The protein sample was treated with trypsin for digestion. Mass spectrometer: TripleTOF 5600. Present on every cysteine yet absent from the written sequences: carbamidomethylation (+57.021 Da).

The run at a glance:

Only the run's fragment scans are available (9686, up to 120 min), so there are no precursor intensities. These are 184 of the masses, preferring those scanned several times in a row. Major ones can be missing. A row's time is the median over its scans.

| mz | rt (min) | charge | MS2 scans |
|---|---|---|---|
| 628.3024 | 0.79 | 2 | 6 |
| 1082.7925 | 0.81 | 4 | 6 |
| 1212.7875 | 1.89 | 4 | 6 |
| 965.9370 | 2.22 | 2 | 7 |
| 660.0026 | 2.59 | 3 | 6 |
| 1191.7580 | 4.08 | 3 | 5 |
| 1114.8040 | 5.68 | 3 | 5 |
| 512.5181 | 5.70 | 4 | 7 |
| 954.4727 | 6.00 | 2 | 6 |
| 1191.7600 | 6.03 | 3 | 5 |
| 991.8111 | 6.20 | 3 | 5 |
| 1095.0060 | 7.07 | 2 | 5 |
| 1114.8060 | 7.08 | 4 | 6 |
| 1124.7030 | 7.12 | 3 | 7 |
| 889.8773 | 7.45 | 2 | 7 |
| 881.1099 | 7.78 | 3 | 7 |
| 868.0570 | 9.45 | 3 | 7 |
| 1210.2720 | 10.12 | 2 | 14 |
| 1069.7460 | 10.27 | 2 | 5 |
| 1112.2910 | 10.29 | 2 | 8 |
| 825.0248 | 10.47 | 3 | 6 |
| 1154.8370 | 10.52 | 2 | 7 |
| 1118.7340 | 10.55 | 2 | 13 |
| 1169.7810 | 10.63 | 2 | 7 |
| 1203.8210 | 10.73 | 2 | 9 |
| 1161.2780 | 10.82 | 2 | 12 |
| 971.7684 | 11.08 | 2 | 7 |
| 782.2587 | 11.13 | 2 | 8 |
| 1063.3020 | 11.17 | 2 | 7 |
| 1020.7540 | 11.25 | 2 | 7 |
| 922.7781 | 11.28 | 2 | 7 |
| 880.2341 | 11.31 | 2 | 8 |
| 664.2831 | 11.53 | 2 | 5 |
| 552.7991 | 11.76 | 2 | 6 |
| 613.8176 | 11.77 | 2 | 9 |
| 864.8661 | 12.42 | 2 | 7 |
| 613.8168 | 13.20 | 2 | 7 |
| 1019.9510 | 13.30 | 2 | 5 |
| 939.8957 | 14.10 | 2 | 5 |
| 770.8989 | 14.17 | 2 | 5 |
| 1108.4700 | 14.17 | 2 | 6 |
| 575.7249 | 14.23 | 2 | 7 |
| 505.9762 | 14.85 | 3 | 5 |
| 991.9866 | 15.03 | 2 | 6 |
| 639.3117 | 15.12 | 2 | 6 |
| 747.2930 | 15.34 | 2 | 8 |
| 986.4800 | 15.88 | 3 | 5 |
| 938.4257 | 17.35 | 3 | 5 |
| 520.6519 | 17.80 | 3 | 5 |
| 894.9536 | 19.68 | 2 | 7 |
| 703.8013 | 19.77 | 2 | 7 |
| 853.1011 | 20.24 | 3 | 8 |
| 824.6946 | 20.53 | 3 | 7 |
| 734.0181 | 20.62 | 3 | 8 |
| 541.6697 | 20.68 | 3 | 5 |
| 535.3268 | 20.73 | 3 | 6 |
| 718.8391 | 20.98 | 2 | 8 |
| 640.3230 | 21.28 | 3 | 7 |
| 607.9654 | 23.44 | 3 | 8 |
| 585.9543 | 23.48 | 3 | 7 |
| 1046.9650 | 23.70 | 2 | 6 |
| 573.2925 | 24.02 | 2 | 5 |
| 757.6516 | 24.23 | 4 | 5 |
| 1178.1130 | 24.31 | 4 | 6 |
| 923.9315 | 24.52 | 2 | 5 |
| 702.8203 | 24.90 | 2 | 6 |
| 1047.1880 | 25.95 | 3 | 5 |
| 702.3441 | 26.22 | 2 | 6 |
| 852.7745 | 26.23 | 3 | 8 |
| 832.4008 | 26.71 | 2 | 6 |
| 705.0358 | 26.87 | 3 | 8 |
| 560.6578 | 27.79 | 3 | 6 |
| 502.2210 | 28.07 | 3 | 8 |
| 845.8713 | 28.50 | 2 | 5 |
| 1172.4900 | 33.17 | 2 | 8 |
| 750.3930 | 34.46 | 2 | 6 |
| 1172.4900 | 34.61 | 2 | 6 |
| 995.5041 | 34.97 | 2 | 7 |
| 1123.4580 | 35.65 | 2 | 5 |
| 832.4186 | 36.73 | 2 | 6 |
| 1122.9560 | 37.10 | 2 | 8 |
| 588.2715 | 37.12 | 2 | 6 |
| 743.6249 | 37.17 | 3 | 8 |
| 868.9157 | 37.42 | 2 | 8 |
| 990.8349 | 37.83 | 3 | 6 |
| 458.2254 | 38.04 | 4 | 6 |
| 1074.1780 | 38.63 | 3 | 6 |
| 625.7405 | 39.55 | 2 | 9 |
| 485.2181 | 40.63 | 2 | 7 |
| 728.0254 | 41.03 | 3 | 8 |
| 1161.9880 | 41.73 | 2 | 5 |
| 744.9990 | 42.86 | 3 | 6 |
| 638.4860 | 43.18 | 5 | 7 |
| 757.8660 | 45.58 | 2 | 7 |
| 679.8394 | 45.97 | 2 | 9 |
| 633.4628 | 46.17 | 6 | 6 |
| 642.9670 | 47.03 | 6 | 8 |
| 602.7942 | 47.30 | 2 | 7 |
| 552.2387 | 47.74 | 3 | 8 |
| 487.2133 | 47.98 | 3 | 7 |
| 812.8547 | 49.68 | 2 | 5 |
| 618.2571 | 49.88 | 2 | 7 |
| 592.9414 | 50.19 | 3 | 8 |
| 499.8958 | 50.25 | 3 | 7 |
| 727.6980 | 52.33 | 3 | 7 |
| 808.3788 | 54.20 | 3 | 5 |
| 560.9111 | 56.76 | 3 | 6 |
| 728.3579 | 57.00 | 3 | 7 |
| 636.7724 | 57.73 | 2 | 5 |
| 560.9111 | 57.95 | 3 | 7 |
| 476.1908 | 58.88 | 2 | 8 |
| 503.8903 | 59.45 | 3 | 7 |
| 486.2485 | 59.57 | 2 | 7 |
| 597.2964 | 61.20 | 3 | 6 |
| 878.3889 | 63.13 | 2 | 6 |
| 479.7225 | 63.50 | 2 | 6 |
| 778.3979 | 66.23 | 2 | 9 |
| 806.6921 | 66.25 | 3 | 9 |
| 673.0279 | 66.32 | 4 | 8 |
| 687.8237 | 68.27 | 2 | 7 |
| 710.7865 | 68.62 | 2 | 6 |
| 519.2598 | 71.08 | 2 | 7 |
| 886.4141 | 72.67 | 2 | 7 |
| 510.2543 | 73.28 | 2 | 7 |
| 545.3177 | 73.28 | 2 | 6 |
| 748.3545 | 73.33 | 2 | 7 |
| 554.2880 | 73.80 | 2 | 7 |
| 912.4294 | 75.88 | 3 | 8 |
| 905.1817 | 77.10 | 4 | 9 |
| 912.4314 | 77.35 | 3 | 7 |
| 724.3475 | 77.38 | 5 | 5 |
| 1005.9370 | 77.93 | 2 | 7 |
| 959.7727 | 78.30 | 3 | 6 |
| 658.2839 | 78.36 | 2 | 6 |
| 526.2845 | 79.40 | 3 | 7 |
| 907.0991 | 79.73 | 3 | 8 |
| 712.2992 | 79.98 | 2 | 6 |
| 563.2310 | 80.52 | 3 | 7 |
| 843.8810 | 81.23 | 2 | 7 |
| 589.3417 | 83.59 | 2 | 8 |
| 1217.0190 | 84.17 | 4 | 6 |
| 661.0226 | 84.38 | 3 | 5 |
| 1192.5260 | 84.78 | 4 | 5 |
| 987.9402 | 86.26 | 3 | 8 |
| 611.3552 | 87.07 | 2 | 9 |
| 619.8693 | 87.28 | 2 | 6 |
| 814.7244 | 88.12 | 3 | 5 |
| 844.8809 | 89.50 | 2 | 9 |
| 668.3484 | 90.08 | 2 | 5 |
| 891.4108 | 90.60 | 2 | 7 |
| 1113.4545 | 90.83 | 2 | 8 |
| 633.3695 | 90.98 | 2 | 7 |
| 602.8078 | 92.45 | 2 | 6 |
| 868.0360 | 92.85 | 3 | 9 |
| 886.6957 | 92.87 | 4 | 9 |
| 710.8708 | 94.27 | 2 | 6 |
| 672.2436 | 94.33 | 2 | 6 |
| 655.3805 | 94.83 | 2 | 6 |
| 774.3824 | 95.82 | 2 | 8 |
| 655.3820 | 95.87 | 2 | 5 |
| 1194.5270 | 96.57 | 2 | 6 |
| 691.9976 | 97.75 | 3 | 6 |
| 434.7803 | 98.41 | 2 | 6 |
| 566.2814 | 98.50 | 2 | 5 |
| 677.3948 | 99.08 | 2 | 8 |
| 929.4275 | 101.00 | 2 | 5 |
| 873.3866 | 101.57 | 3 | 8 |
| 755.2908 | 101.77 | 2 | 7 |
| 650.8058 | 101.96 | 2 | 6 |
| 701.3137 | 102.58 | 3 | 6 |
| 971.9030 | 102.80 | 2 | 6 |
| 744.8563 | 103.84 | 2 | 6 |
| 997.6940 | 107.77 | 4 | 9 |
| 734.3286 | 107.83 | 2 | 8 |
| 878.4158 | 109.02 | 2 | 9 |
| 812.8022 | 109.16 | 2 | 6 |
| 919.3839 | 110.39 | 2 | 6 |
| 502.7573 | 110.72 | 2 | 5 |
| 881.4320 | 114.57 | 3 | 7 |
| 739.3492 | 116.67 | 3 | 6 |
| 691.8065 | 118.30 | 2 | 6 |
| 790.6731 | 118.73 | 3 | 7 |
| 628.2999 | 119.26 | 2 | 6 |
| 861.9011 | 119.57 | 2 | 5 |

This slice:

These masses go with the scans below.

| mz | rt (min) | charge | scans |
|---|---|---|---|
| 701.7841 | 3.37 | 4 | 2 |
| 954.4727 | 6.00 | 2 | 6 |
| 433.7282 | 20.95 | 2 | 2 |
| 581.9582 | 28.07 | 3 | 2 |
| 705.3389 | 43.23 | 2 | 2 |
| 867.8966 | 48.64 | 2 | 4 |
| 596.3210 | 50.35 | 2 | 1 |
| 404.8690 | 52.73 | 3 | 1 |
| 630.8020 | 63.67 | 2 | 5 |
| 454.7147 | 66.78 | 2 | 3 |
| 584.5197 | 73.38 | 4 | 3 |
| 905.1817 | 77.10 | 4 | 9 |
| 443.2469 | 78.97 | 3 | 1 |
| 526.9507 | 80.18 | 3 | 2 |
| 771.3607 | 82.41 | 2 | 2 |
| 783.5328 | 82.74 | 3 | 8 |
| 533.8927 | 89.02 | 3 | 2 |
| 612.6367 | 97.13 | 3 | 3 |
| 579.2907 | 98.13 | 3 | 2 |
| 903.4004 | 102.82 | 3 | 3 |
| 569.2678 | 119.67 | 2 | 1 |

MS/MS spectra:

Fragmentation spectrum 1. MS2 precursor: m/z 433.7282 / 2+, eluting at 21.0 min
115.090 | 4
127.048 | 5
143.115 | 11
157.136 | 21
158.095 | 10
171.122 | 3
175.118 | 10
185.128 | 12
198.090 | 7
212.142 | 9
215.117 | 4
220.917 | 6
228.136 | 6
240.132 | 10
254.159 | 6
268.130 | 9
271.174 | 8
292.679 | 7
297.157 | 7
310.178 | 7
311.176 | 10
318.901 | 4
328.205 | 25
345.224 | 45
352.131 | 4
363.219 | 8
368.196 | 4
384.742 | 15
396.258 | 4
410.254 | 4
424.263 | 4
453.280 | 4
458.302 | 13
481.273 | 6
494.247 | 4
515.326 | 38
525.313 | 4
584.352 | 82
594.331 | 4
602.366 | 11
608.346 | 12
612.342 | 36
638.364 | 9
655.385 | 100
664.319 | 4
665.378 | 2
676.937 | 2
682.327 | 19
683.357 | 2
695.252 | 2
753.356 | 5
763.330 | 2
Fragment matches: y1 +R = 175.118, y3 +GL = 345.224, y4 +L = 458.302, y5 +G = 515.326, y6 +S(ph) = 682.327, y7 +A = 753.356, b2 +LA = 185.128, b3 +S(ph) = 352.131, y1-NH3 = 158.095, y2-NH3 = 271.174, y6-H3PO4 = 584.352, y6-H2O = 664.319, y6-H3PO4^2 = 292.679, y7-H3PO4 = 655.385, b4-H3PO4 = 311.176, b5-H3PO4 = 424.263, b6-H3PO4 = 481.273, a2 = 157.136, precursor-H3PO4^2 = 384.742
Sequence: LAS(ph)GLGLR - very high

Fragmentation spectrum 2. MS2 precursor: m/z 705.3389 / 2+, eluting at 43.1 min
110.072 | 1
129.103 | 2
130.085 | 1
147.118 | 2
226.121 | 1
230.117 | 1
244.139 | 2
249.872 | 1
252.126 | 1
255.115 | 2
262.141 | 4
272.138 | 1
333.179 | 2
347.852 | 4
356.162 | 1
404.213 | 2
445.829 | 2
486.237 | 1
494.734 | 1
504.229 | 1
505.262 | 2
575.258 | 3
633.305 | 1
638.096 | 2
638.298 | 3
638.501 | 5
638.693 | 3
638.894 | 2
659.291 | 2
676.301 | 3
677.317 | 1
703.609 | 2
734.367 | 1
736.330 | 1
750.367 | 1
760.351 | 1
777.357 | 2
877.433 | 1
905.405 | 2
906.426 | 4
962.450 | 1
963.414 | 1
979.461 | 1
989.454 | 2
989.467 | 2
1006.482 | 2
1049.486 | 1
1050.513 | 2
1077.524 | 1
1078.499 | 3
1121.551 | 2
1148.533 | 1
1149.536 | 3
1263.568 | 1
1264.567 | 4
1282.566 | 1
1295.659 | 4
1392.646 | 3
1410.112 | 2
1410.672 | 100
Fragment matches: y2 +DK = 262.141, y3 +A = 333.179, y4 +A = 404.213, y5 +T = 505.262, y7 +TQ = 734.367, b2 +DR = 272.138, b4 +TM = 504.229, b5 +A = 575.258, b6 +T = 676.301, b7 +T = 777.357, b8 +Q = 905.405, b9 +T = 1006.482, b11 +AA = 1148.533, b12 +D = 1263.568, y1-H2O = 129.103, y1-NH3 = 130.085, b3-NH3 = 356.162, b6-NH3 = 659.291, b9-NH3 = 989.454, b9-H2O^2 = 494.734, a2 = 244.139
Sequence: DRTMATTQTAADK - very high

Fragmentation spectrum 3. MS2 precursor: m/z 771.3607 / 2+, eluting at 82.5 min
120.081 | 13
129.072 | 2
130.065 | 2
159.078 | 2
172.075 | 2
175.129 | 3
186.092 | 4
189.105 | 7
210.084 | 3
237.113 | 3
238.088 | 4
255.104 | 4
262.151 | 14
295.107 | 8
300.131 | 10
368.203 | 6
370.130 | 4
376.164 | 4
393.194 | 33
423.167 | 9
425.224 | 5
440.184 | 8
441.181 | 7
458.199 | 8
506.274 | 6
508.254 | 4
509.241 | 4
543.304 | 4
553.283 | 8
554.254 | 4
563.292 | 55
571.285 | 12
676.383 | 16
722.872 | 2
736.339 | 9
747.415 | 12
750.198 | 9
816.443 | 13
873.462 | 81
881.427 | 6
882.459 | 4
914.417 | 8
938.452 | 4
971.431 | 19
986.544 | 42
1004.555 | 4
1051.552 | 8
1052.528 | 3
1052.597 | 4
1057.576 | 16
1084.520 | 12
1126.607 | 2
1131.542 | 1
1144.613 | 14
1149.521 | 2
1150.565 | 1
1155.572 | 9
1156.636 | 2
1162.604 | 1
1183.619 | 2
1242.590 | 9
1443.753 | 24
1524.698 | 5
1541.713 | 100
Fragment matches: y2 +SR = 262.151, y3 +M = 393.194, y4 +L = 506.274, y5 +G = 563.292, y6 +L = 676.383, y7 +A = 747.415, y8 +S(ph) = 914.417, y9 +G = 971.431, y10 +L = 1084.520, y11 +A = 1155.572, y12 +S = 1242.590, b4 = 300.131, b6 +SA = 458.199, b7 +L = 571.285, b13 = 1149.521, y3-NH3 = 376.164, y8-H3PO4 = 816.443, y9-H3PO4 = 873.462, y10-H3PO4 = 986.544, y11-H3PO4 = 1057.576, y12-H3PO4 = 1144.613, b5-NH3 = 370.130, b6-H2O = 440.184, b6-NH3 = 441.181, b7-NH3 = 554.254, b12-H3PO4 = 938.452, b13-H3PO4 = 1051.552, precursor = 1541.713
Sequence: GGGQSALGS(ph)ALGLMSR - very high

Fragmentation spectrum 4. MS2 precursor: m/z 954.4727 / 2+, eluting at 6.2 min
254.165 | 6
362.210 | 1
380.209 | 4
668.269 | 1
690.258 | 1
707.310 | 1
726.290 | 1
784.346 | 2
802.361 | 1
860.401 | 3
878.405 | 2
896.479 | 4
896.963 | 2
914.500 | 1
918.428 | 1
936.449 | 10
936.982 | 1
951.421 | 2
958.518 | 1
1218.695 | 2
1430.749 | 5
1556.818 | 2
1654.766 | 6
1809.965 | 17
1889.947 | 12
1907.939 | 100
Fragment matches: y8 = 958.518, y10 +FL = 1218.695, y12 +PD = 1430.749, y14 +GS(ph) = 1654.766, b2 +RP = 254.165, b6 = 690.258, y14-H3PO4 = 1556.818, b4-H3PO4 = 380.209
Sequence: RPGS(ph)PDFLQQLTEIAR - high

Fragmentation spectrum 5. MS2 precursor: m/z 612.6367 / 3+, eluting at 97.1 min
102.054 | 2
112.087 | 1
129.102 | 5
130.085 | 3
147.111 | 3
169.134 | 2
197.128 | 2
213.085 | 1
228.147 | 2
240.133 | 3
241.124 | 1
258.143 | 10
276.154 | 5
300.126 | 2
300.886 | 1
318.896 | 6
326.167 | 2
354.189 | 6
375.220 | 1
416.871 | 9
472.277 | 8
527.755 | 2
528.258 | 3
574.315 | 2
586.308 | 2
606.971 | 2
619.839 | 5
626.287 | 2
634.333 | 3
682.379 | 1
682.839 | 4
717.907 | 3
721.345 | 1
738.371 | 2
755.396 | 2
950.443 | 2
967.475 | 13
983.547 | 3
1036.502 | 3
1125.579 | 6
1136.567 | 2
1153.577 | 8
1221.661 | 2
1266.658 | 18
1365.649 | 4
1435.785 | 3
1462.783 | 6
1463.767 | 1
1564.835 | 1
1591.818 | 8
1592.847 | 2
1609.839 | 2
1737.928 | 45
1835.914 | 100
Fragment matches: y1 +K = 147.111, y2 +E = 276.154, y3 +V = 375.220, y4 +P = 472.277, y9 = 983.547, b2 +RA = 228.147, b12^2 = 626.287, y1-H2O = 129.102, y1-NH3 = 130.085, y2-H2O = 258.143, b4-H3PO4 = 354.189, b8-H3PO4 = 755.396, b10-H3PO4 = 967.475, b11-H3PO4^2 = 527.755, b12-H3PO4 = 1153.577, b13-H3PO4 = 1266.658, b15-H3PO4 = 1462.783, b16-H3PO4 = 1591.818, precursor-NH3^3 = 606.971, Imm-E = 102.054, Imm-R-NH3 = 112.087
Sequence: RAGS(ph)GSTRPDSVLPVEK - moderate; or RAGSGS(ph)TRPDSVLPVEK - very low; or RAGSGST(ph)RPDSVLPVEK - very low

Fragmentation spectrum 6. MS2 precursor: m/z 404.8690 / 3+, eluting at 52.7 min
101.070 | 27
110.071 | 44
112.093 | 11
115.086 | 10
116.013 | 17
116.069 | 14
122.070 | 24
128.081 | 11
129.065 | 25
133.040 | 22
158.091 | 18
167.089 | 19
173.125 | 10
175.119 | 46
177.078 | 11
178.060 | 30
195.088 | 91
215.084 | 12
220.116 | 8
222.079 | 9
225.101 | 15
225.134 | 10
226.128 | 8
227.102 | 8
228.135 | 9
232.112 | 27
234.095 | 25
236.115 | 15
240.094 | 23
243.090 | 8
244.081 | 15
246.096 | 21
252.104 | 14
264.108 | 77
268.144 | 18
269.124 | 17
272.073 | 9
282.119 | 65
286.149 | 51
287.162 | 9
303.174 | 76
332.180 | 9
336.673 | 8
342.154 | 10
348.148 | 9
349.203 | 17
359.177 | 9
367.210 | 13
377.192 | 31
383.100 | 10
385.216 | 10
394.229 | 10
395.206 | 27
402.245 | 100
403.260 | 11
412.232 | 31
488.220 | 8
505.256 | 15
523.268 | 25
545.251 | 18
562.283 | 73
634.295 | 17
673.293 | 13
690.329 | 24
Fragment matches: y1 +R = 175.119, y2 +Q = 303.174, y3 +V = 402.245, y4 +C = 562.283, y5 +Q = 690.329, b2 +GH = 195.088, b3 +S = 282.119, b4 +L = 395.206, b5 +Q = 523.268, y1-NH3 = 158.091, y2-NH3 = 286.149, y3-NH3 = 385.216, y4-NH3 = 545.251, b2-H2O = 177.078, b3-H2O = 264.108, b4-H2O = 377.192, b5-H2O = 505.256, b6-NH3 = 634.295, a4 = 367.210, internal VQ = 228.135, Imm-Q = 101.070, Imm-H = 110.071
Sequence: GHSLQQCVQR - very high

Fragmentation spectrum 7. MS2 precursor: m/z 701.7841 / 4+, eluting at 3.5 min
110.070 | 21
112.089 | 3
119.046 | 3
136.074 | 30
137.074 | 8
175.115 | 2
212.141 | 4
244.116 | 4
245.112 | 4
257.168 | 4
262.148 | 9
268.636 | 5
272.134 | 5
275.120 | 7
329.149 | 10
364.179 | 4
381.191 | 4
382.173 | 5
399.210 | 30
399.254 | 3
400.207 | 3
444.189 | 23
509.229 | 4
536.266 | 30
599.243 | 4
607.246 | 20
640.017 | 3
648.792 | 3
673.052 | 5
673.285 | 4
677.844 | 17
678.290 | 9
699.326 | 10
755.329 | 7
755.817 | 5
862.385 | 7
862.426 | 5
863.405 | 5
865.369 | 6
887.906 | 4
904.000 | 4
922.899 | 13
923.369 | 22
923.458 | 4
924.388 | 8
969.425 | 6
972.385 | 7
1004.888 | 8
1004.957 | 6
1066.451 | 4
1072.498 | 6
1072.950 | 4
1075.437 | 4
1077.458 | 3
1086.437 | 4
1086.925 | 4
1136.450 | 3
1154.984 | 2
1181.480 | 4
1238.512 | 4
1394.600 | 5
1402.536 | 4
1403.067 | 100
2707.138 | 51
Fragment matches: y1 +R = 175.115, y2 +S = 262.148, y3 +H = 399.210, y4 +H = 536.266, y4^2 = 268.636, y5 +Y = 699.326, y6 +Y = 862.385, y9^2 +YGD = 599.243, y12^3 +RGD = 509.229, b2 +DR = 272.134, b3 +G = 329.149, b4 +D = 444.189, b5 +Y = 607.246, y3-H2O = 381.191, b10-H3PO4 = 1066.451, b11-H3PO4 = 1181.480, b13-H3PO4 = 1394.600, b14-H3PO4^2 = 755.329, b16-H3PO4^2 = 865.369, Imm-H = 110.070, Imm-Y = 136.074
Sequence: DRGDYYGGS(ph)LDRGDYGDYYHHSR - very high

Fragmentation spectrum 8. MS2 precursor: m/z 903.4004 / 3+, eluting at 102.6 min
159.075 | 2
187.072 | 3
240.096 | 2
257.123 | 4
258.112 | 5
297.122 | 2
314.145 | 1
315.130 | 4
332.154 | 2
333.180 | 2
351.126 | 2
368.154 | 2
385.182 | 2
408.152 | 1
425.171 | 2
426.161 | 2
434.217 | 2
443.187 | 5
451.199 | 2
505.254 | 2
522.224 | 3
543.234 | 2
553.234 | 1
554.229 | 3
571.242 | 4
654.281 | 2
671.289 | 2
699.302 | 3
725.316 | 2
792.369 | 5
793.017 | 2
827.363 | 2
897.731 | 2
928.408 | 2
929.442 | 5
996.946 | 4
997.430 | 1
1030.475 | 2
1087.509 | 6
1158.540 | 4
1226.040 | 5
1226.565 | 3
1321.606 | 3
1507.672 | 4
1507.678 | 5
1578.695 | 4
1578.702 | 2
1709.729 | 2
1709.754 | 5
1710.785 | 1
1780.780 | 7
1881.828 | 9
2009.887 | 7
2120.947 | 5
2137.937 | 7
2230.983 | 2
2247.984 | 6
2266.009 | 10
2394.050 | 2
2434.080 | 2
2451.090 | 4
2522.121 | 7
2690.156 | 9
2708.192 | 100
Fragment matches: y3 +GEK = 333.180, y4 +T = 434.217, y5 +A = 505.254, y8 +GTE = 792.369, y9 +H = 929.442, y10 +T = 1030.475, y11 +G = 1087.509, y12 +A = 1158.540, y13 +Y = 1321.606, y15 +GE = 1507.672, y16 +A = 1578.702, y17 +M = 1709.754, y18 +A = 1780.780, y19 +T = 1881.828, y20 +Q = 2009.887, y21 +Q = 2137.937, y22 +Q = 2266.009, y23 +Q = 2394.050, y24 +G = 2451.090, y24^2 = 1226.040, y25 +A = 2522.121, b2 +DA = 187.072, b3 +A = 258.112, b4 +G = 315.130, b5 +Q = 443.187, b6 +Q = 571.242, b7 +Q = 699.302, b8 +Q = 827.363, b9 +T = 928.408, y20-NH3^2 = 996.946, y21-NH3 = 2120.947, y22-H2O = 2247.984, y24-NH3 = 2434.080, b3-H2O = 240.096, b4-H2O = 297.122, b5-H2O = 425.171, b5-NH3 = 426.161, b6-H2O = 553.234, b6-NH3 = 554.229, a2 = 159.075, precursor-NH3^3 = 897.731, precursor = 2708.192, internal QQ = 257.123, internal GQQ = 314.145, internal QQQ = 385.182
Sequence: DAAGQQQQTAMAGEYAGTHGTEATGEK - very high

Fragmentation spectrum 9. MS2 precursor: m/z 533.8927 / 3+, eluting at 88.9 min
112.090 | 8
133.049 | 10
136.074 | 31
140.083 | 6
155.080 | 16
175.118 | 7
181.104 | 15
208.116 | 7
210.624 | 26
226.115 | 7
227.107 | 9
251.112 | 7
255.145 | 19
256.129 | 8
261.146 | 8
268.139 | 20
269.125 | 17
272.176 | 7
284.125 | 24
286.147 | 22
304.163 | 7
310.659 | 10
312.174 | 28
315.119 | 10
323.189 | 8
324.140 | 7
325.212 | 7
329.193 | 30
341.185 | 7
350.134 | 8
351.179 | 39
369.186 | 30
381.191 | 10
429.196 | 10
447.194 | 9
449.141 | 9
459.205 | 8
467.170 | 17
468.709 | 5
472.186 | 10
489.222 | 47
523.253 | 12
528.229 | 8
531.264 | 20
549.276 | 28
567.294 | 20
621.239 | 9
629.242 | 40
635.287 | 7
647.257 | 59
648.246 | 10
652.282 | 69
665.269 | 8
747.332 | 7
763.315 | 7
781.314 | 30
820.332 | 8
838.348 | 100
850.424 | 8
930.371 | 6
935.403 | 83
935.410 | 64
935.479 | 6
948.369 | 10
Fragment matches: y1 +R = 175.118, y2 +P = 272.176, y3 +G = 329.193, y4 +C = 489.222, y5 +Y = 652.282, y7 +GE = 838.348, y8 +P = 935.403, b2 +ER = 286.147, b3 +T(ph) = 467.170, b5 +PT = 665.269, b8 +PGE = 948.369, y2-NH3 = 255.145, y6-H2O = 763.315, y7-H2O = 820.332, y8-H2O^2 = 459.205, b2-H2O = 268.139, b2-NH3 = 269.125, b3-H3PO4 = 369.186, b5-H3PO4 = 567.294, b5-H2O = 647.257, b5-NH3 = 648.246, b8-H2O = 930.371, internal PG = 155.080, internal TPG = 256.129, internal PGE = 284.125, internal GEY = 350.134, Imm-Y = 136.074
Sequence: ERT(ph)PTPGEYCGPR - high

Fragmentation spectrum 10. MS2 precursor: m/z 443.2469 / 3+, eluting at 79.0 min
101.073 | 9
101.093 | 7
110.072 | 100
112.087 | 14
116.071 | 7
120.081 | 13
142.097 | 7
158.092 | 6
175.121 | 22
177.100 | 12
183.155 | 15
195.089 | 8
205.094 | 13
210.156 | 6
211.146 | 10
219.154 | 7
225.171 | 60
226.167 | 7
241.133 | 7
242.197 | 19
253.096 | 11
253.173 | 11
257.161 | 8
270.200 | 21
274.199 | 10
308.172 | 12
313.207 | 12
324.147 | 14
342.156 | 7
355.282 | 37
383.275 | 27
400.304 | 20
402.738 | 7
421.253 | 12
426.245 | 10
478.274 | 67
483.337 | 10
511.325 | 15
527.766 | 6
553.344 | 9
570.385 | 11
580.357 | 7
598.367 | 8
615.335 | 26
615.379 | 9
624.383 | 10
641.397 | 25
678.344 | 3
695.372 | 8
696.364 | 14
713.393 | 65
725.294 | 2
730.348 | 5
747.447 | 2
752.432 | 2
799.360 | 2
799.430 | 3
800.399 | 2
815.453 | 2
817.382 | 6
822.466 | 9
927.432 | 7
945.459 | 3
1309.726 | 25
Fragment matches: y1 +R = 175.121, y3 +FV = 421.253, y4 +G = 478.274, y5 +H = 615.335, y5^2 = 308.172, y7 +SD = 817.382, y8 +Q = 945.459, b3 +RII = 383.275, b4 +Q = 511.325, b5 +S = 598.367, b6 +D = 713.393, b9^2 +HGF = 527.766, y1-NH3 = 158.092, y2-NH3 = 257.161, y8-H2O = 927.432, b5-H2O = 580.357, b6-H2O = 695.372, b6-NH3 = 696.364, a2 = 242.197, a3 = 355.282, a4 = 483.337, internal HGF = 342.156, Imm-H = 110.072, Imm-R-NH3 = 112.087, Imm-F = 120.081
Sequence: RIIQSDHGFVR - very high

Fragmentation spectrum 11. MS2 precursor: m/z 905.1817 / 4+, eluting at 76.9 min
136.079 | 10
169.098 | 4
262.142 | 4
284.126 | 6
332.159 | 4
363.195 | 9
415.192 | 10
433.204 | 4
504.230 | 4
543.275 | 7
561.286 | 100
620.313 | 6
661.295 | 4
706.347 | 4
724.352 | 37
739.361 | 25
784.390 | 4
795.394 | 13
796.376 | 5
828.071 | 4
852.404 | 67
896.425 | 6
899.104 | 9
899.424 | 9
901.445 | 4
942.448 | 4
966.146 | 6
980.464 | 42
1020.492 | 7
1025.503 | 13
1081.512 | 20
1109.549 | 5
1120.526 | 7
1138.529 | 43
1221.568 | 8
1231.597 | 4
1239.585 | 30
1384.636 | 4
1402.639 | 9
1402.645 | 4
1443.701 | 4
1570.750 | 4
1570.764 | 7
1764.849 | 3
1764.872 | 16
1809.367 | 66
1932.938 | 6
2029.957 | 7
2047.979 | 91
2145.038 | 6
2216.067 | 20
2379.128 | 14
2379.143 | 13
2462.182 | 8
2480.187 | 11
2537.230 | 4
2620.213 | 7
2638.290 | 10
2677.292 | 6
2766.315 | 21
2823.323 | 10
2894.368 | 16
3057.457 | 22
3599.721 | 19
Fragment matches: y2 +DK = 262.142, y5 +PTT = 561.286, y6 +Y = 724.352, y7 +A = 795.394, y8 +G = 852.404, y10 +GA = 980.464, y11 +T = 1081.512, y12 +G = 1138.529, y13 +T = 1239.585, y14 +Y = 1402.645, y16 +PA = 1570.750, b5 = 504.230, b9 = 896.425, b18 = 1764.849, b20 +PA = 1932.938, b21 +D = 2047.979, b22 +P = 2145.038, b23 +A = 2216.067, b23^3 = 739.361, b24 +Y = 2379.128, b25 +T = 2480.187, b26 +G = 2537.230, b27 +T = 2638.290, b28^3 +G = 899.104, b29 +A = 2766.315, b30 +G = 2823.323, b31 +A = 2894.368, b32 +Y = 3057.457, y5-H2O = 543.275, y6-H2O = 706.347, y12-H2O = 1120.526, y13-H2O = 1221.568, y14-H2O = 1384.636, b21-H2O = 2029.957, b25-H2O = 2462.182, b25-H2O^2 = 1231.597, b27-H2O = 2620.213, b28-H2O = 2677.292, precursor^2 = 1809.367, internal PA = 169.098, internal PAD = 284.126, internal PAY = 332.159, Imm-Y = 136.079
Sequence: HGTAHTGPHGHHRPAAAAPADPAYTGTGAGAYPTTDK - high

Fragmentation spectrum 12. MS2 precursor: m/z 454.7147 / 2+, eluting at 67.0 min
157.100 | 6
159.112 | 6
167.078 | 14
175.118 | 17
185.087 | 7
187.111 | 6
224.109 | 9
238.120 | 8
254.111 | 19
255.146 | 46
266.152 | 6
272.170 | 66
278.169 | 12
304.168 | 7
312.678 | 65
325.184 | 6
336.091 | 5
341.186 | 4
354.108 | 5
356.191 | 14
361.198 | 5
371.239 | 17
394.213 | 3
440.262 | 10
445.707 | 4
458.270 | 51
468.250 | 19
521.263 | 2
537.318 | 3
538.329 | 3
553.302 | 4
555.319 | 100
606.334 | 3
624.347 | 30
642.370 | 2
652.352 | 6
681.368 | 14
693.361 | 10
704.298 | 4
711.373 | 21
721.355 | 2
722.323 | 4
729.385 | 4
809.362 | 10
Fragment matches: y1 +R = 175.118, y2 +P = 272.170, y3 +V = 371.239, y4 +S = 458.270, y5 +P = 555.319, y5^2 = 278.169, y6 +S(ph) = 722.323, y7 +S = 809.362, b2 +VS = 187.111, b3 +S(ph) = 354.108, y2-NH3 = 255.146, y4-H2O = 440.262, y5-H2O = 537.318, y6-H3PO4 = 624.347, y6-H3PO4^2 = 312.678, y7-H3PO4 = 711.373, y7-H3PO4^2 = 356.191, b3-H2O = 336.091, a2 = 159.112, precursor-H2O^2 = 445.707
Sequence: VSS(ph)PSVPR - very high

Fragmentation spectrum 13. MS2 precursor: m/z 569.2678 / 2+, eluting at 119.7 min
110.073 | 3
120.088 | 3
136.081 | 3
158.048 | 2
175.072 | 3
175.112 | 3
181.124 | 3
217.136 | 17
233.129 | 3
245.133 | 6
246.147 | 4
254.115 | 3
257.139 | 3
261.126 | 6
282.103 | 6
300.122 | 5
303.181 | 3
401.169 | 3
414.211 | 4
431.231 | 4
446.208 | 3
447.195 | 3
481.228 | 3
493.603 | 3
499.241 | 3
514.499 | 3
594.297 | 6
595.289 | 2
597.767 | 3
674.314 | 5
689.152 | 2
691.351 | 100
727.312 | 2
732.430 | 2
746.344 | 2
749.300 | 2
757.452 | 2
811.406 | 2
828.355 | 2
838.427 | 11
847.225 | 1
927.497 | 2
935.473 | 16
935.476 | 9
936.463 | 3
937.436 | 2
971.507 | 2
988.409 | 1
Fragment matches: y3 +GAR = 303.181, y4 +Q = 431.231, y5 +Y = 594.297, y6 +P = 691.351, y7 +F = 838.427, y8 +P = 935.473, b3 +DSP = 300.122, b4 +F = 447.195, y4-NH3 = 414.211, y6-NH3 = 674.314, b3-H2O = 282.103, a2 = 175.072, internal PY-CO = 233.129, internal PY = 261.126, internal PYQG = 446.208
Sequence: DSPFPYQGAR - very high

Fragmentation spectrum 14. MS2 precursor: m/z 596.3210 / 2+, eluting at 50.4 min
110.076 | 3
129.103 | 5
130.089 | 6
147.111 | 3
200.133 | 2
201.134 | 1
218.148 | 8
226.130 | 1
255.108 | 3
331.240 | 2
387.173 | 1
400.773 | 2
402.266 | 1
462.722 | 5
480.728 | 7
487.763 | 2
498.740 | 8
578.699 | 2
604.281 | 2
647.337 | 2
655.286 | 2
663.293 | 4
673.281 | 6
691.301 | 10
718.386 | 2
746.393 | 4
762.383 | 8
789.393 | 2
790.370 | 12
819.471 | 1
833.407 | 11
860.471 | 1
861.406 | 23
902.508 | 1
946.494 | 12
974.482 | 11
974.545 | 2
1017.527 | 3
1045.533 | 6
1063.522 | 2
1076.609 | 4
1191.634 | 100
Fragment matches: y1 +K = 147.111, y2 +A = 218.148, y3 +I = 331.240, y4 +A = 402.266, y9 = 819.471, y11 +RT = 1076.609, b6 = 604.281, b7 +S = 691.301, b8 +V = 790.370, b9 +A = 861.406, b10 +I = 974.482, b11 +A = 1045.533, y1-H2O = 129.103, y1-NH3 = 130.089, y10-H2O = 902.508, b2-NH3 = 255.108, b7-H2O = 673.281, b8-NH3^2 = 387.173, a9 = 833.407, a10 = 946.494, a11 = 1017.527, precursor = 1191.634
Sequence: DRTGSSSVAIAK - very high

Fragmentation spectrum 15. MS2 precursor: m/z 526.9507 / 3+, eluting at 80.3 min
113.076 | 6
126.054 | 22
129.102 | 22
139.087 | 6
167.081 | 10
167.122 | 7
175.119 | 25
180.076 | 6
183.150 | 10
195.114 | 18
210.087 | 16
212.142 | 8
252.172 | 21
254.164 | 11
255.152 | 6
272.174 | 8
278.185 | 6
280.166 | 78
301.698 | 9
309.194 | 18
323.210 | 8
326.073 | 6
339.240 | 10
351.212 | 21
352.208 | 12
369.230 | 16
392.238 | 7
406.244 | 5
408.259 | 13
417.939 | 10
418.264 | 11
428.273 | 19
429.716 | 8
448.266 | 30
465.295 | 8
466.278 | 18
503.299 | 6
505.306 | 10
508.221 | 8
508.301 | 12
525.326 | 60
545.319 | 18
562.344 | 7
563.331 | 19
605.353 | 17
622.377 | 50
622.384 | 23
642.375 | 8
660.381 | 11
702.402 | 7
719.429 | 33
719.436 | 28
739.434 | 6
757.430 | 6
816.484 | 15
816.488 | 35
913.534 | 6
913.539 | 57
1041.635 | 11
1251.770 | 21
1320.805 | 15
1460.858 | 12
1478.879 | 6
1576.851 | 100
Fragment matches: no assignments
Sequence: unknown

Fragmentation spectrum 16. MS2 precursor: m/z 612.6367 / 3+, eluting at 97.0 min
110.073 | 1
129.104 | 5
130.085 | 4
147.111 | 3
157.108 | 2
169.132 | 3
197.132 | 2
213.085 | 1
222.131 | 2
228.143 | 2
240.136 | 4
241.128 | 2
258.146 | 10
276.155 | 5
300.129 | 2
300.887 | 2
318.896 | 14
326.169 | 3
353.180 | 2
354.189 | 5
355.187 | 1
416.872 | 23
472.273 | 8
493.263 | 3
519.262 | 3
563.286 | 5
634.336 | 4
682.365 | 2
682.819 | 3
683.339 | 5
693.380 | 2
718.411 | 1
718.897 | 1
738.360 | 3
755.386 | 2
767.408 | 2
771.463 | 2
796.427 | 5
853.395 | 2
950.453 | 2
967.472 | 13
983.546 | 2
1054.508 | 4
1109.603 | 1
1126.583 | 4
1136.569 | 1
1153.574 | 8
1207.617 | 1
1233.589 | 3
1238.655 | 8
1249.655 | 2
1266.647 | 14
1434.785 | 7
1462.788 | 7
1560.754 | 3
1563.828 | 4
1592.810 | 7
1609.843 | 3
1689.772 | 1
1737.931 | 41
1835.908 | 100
Fragment matches: y1 +K = 147.111, y2 +E = 276.155, y4 +PV = 472.273, y7 +SVL = 771.463, y9 +PD = 983.546, b2 +RA = 228.143, b13^2 = 682.819, b15 +PV = 1560.754, b16 +E = 1689.772, y1-NH3 = 130.085, y2-H2O = 258.146, b4-H3PO4 = 354.189, b8-H3PO4 = 755.386, b10-H3PO4 = 967.472, b11-H3PO4 = 1054.508, b12-H3PO4 = 1153.574, b13-H3PO4 = 1266.647, b14-H3PO4^2 = 682.365, b15-H3PO4 = 1462.788, b16-H3PO4^2 = 796.427, internal PVE = 326.169
Sequence: RAGS(ph)GSTRPDSVLPVEK - moderate; or RAGSGS(ph)TRPDSVLPVEK - very low; or RAGSGST(ph)RPDSVLPVEK - very low

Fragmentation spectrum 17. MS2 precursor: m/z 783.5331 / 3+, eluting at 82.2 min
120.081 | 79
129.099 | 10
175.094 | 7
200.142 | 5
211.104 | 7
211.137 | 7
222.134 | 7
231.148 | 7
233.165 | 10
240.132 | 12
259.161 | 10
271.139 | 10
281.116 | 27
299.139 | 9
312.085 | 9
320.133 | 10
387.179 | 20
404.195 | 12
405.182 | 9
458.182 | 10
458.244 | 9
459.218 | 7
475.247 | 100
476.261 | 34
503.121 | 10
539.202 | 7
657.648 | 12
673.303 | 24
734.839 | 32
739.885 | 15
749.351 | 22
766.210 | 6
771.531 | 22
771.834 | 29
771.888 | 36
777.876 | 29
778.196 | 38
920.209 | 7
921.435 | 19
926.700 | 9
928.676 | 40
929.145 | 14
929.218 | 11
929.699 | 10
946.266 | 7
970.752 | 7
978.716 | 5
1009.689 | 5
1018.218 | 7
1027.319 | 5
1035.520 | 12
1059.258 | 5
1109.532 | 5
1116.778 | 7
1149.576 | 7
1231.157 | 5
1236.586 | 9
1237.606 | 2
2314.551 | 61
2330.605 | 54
Fragment matches: no assignments
Sequence: no reliable match

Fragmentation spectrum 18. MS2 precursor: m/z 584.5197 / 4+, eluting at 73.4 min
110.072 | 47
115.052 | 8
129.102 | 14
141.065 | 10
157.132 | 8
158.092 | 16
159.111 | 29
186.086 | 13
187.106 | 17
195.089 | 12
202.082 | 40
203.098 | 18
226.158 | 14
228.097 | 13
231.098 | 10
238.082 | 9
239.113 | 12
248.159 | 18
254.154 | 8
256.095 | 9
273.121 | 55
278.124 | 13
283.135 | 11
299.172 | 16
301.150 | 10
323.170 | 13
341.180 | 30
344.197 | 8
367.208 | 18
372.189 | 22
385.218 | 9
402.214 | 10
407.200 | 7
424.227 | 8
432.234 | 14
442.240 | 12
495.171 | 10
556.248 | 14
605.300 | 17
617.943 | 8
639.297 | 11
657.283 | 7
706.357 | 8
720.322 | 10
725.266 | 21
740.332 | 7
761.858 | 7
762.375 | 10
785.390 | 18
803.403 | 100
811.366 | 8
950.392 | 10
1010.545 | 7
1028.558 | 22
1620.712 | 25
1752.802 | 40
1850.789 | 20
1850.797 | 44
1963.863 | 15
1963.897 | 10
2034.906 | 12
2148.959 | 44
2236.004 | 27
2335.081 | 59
Fragment matches: y2 +TK = 248.159, y3 +H = 385.218, y4 +G = 442.240, y5 +Y = 605.300, y6 +T = 706.357, y7 +P = 803.403, y9 +PK = 1028.558, y14 = 1620.712, y16 +TE = 1850.789, y17 +I = 1963.863, y18 +A = 2034.906, y19 +N = 2148.959, y20 +S = 2236.004, b2 +VS = 187.106, b3 +N = 301.150, b4 +A = 372.189, y1-H2O = 129.102, y3-H2O = 367.208, y4-H2O = 424.227, y7-H2O = 785.390, y9-H2O = 1010.545, y14-H3PO4^2 = 761.858, y16-H3PO4 = 1752.802, b3-H2O = 283.135, a2 = 159.111, internal NA-CO = 158.092, internal NA = 186.086, internal GH = 195.089, internal SN = 202.082, internal TE = 231.098, internal HT = 239.113, internal SNA = 273.121, internal NAI = 299.172, internal PTYGH = 556.248, Imm-H = 110.072
Sequence: VSNAITEGCAHS(ph)PKPTYGHTK - very high

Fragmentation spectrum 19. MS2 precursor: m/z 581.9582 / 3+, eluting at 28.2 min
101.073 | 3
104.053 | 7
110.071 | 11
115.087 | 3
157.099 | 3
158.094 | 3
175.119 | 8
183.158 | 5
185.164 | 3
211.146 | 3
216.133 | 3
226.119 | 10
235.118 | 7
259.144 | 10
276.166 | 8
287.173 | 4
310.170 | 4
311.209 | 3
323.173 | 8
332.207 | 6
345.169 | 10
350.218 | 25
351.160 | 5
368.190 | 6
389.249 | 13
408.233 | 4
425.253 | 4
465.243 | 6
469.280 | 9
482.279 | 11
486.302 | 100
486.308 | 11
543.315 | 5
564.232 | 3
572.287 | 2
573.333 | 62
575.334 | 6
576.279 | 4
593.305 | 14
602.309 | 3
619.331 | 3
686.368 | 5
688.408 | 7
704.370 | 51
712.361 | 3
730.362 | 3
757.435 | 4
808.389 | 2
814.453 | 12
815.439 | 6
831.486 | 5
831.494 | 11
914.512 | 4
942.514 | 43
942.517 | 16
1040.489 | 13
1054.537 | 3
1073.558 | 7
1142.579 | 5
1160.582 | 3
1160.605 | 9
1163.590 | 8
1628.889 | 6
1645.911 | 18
Fragment matches: y1 +R = 175.119, y2 +T = 276.166, y3 +L = 389.249, y4 +P = 486.302, y5 +S = 573.333, y5^2 = 287.173, y6 +M = 704.370, b3 +VLH = 350.218, b5 +PQ = 575.334, b6 +L = 688.408, b9 +S(ph)GQ = 1040.489, y1-NH3 = 158.094, y4-NH3 = 469.280, y6-H2O = 686.368, b3-H2O = 332.207, b7-H3PO4 = 757.435, b8-H3PO4 = 814.453, b9-H3PO4 = 942.517, b10-H3PO4 = 1073.558, b11-H3PO4 = 1160.582, a2 = 185.164, precursor-NH3^3 = 576.279, internal PQ = 226.119, internal HP = 235.118, Imm-M = 104.053, Imm-H = 110.071
Sequence: VLHPQLS(ph)GQMSPLTR - very high

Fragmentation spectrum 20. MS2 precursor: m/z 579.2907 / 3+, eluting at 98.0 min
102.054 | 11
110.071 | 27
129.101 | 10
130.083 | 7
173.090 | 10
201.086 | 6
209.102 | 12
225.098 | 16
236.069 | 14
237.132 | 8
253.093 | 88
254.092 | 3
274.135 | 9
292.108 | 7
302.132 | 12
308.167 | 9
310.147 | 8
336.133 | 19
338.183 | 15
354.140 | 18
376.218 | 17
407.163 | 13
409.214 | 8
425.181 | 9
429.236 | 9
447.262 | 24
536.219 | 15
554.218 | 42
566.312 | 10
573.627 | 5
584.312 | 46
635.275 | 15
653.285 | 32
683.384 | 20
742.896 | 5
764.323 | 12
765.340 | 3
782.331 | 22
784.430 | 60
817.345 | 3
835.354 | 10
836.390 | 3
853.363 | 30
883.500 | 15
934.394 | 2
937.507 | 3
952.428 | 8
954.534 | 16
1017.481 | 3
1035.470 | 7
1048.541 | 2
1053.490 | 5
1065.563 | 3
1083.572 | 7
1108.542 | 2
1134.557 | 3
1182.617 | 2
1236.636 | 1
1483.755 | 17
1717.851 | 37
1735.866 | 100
Fragment matches: y3 +TQK = 376.218, y4 +A = 447.262, y5 +H = 584.312, y6 +V = 683.384, y7 +T = 784.430, y8 +V = 883.500, y9 +A = 954.534, y10 +E = 1083.572, y14 = 1483.755, b2 +DH = 253.093, b3 +T = 354.140, b4 +A = 425.181, b5 +E = 554.218, b6 +V = 653.285, b7 +E = 782.331, b8 +A = 853.363, b9 +V = 952.428, b10 +T = 1053.490, y1-H2O = 129.101, y5-H2O = 566.312, y9-NH3 = 937.507, y10-H2O = 1065.563, b3-H2O = 336.133, b4-H2O = 407.163, b5-H2O = 536.219, b6-H2O = 635.275, b7-H2O = 764.323, b8-H2O = 835.354, b10-H2O = 1035.470, b11-H2O = 1134.557, a2 = 225.098, precursor-NH3^3 = 573.627, precursor = 1735.866, internal TA = 173.090, internal AE = 201.086, internal HA = 209.102, internal VH = 237.132, internal TAE = 302.132, internal TVH = 338.183, Imm-E = 102.054, Imm-H = 110.071
Sequence: DHTAEVEAVTVHATQK - very high

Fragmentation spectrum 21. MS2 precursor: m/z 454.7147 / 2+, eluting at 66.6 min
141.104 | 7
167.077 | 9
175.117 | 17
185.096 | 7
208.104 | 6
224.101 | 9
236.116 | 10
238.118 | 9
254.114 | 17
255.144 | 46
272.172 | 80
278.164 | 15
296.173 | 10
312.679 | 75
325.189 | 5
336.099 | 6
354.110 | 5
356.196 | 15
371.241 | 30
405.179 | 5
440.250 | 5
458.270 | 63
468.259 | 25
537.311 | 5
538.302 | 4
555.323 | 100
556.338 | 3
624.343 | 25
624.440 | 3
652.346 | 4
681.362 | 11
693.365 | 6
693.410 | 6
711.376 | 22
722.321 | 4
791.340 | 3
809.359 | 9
The same precursor as scan 12 and at about the same time. The peaks in common include that scan's y1, y2, y3, y4, y5, y5^2, y6 and y7.
Fragment matches: y1 +R = 175.117, y2 +P = 272.172, y3 +V = 371.241, y4 +S = 458.270, y5 +P = 555.323, y5^2 = 278.164, y6 +S(ph) = 722.321, y7 +S = 809.359, y7^2 = 405.179, b3 +VSS(ph) = 354.110, y2-NH3 = 255.144, y5-H2O = 537.311, y5-NH3 = 538.302, y6-H3PO4 = 624.343, y6-H3PO4^2 = 312.679, y7-H3PO4 = 711.376, y7-H2O = 791.340, y7-H3PO4^2 = 356.196, b3-H2O = 336.099
Sequence: VSS(ph)PSVPR - very high

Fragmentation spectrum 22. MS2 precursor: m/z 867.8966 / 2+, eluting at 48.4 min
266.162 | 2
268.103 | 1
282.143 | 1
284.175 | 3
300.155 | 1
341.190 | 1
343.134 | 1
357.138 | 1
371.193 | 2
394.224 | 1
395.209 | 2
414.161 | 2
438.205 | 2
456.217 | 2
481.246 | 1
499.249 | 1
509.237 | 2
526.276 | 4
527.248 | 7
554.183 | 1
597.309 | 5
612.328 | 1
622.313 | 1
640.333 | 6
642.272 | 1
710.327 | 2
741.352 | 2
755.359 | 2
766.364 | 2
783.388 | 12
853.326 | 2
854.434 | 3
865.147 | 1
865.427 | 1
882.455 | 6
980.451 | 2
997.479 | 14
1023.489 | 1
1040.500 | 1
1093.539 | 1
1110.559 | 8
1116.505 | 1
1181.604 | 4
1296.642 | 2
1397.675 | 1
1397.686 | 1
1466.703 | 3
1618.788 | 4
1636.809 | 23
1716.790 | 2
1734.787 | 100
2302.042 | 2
Fragment matches: y2 +HK = 284.175, y4 +NQ = 526.276, y5 +A = 597.309, y6 +W = 783.388, y7 +V = 882.455, y8 +D = 997.479, y8^2 = 499.249, y9 +I = 1110.559, y10 +A = 1181.604, y11 +D = 1296.642, y12 +T = 1397.686, b5 = 554.183, b8 +AID = 853.326, y2-H2O = 266.162, y3-NH3 = 395.209, y4-NH3 = 509.237, y6-NH3 = 766.364, y7-NH3 = 865.427, y8-NH3 = 980.451, y9-NH3 = 1093.539, y13-H3PO4 = 1466.703, b5-H3PO4 = 456.217, b6-H3PO4 = 527.248, b7-H3PO4 = 640.333, b8-H3PO4 = 755.359, b9-H3PO4 = 854.434, b10-H3PO4 = 1040.500, precursor = 1734.787, internal DAI = 300.155
Sequence: IGS(ph)TDAIDVWANQHK - high

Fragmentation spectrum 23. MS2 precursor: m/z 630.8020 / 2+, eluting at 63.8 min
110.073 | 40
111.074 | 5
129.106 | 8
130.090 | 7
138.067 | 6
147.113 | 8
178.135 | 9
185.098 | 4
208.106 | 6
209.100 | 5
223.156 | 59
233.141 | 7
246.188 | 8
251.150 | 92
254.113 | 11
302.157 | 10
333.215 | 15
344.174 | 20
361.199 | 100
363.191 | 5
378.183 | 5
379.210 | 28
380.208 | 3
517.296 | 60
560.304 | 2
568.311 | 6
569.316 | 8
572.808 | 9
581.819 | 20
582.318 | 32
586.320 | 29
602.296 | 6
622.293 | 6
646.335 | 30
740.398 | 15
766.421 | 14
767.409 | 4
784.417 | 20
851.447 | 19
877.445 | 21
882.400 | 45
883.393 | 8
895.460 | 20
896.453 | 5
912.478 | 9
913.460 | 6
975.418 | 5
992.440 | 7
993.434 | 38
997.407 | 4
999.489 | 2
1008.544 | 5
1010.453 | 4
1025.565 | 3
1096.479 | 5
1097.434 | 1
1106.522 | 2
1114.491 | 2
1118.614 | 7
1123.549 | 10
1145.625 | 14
Fragment matches: y1 +K = 147.113, y3 +SV = 333.215, y5 +PS = 517.296, y8 +PTS(ph) = 882.400, y9 +Q = 1010.453, y10 +L = 1123.549, b2 +HL = 251.150, b3 +Q = 379.210, b10 = 1114.491, y6-H3PO4 = 586.320, y8-H3PO4 = 784.417, y9-H3PO4 = 912.478, y9-H2O = 992.440, y9-NH3 = 993.434, y10-H3PO4 = 1025.565, y10-NH3 = 1106.522, b2-H2O = 233.141, b3-H2O = 361.199, b6-H3PO4 = 646.335, b9-H2O = 997.407, b10-H2O = 1096.479, a2 = 223.156, precursor-H3PO4^2 = 581.819, precursor-NH3^2 = 622.293, Imm-H = 110.073
Sequence: HLQPTS(ph)PSSVK - very high

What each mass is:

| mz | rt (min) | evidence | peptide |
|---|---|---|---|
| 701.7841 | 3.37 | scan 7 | DRGDYYGGS(ph)LDRGDYGDYYHHSR |
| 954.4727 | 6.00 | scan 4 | RPGS(ph)PDFLQQLTEIAR |
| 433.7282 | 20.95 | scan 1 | LAS(ph)GLGLR |
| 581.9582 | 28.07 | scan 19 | VLHPQLS(ph)GQMSPLTR |
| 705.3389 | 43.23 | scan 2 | DRTMATTQTAADK |
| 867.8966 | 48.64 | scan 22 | IGS(ph)TDAIDVWANQHK |
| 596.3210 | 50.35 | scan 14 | DRTGSSSVAIAK |
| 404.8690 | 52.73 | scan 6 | GHSLQQCVQR |
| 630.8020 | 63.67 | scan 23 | HLQPTS(ph)PSSVK |
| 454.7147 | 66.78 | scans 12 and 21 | VSS(ph)PSVPR |
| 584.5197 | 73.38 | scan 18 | VSNAITEGCAHS(ph)PKPTYGHTK |
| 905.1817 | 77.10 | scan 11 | HGTAHTGPHGHHRPAAAAPADPAYTGTGAGAYPTTDK |
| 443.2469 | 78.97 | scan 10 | RIIQSDHGFVR |
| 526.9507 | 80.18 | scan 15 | not assigned |
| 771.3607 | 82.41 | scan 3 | GGGQSALGS(ph)ALGLMSR |
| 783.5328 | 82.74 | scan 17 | not assigned |
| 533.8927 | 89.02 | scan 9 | ERT(ph)PTPGEYCGPR |
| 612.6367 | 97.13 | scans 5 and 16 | RAGS(ph)GSTRPDSVLPVEK (site uncertain) |
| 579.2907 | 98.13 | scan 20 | DHTAEVEAVTVHATQK |
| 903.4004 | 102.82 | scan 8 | DAAGQQQQTAMAGEYAGTHGTEATGEK |
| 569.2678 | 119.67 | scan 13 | DSPFPYQGAR |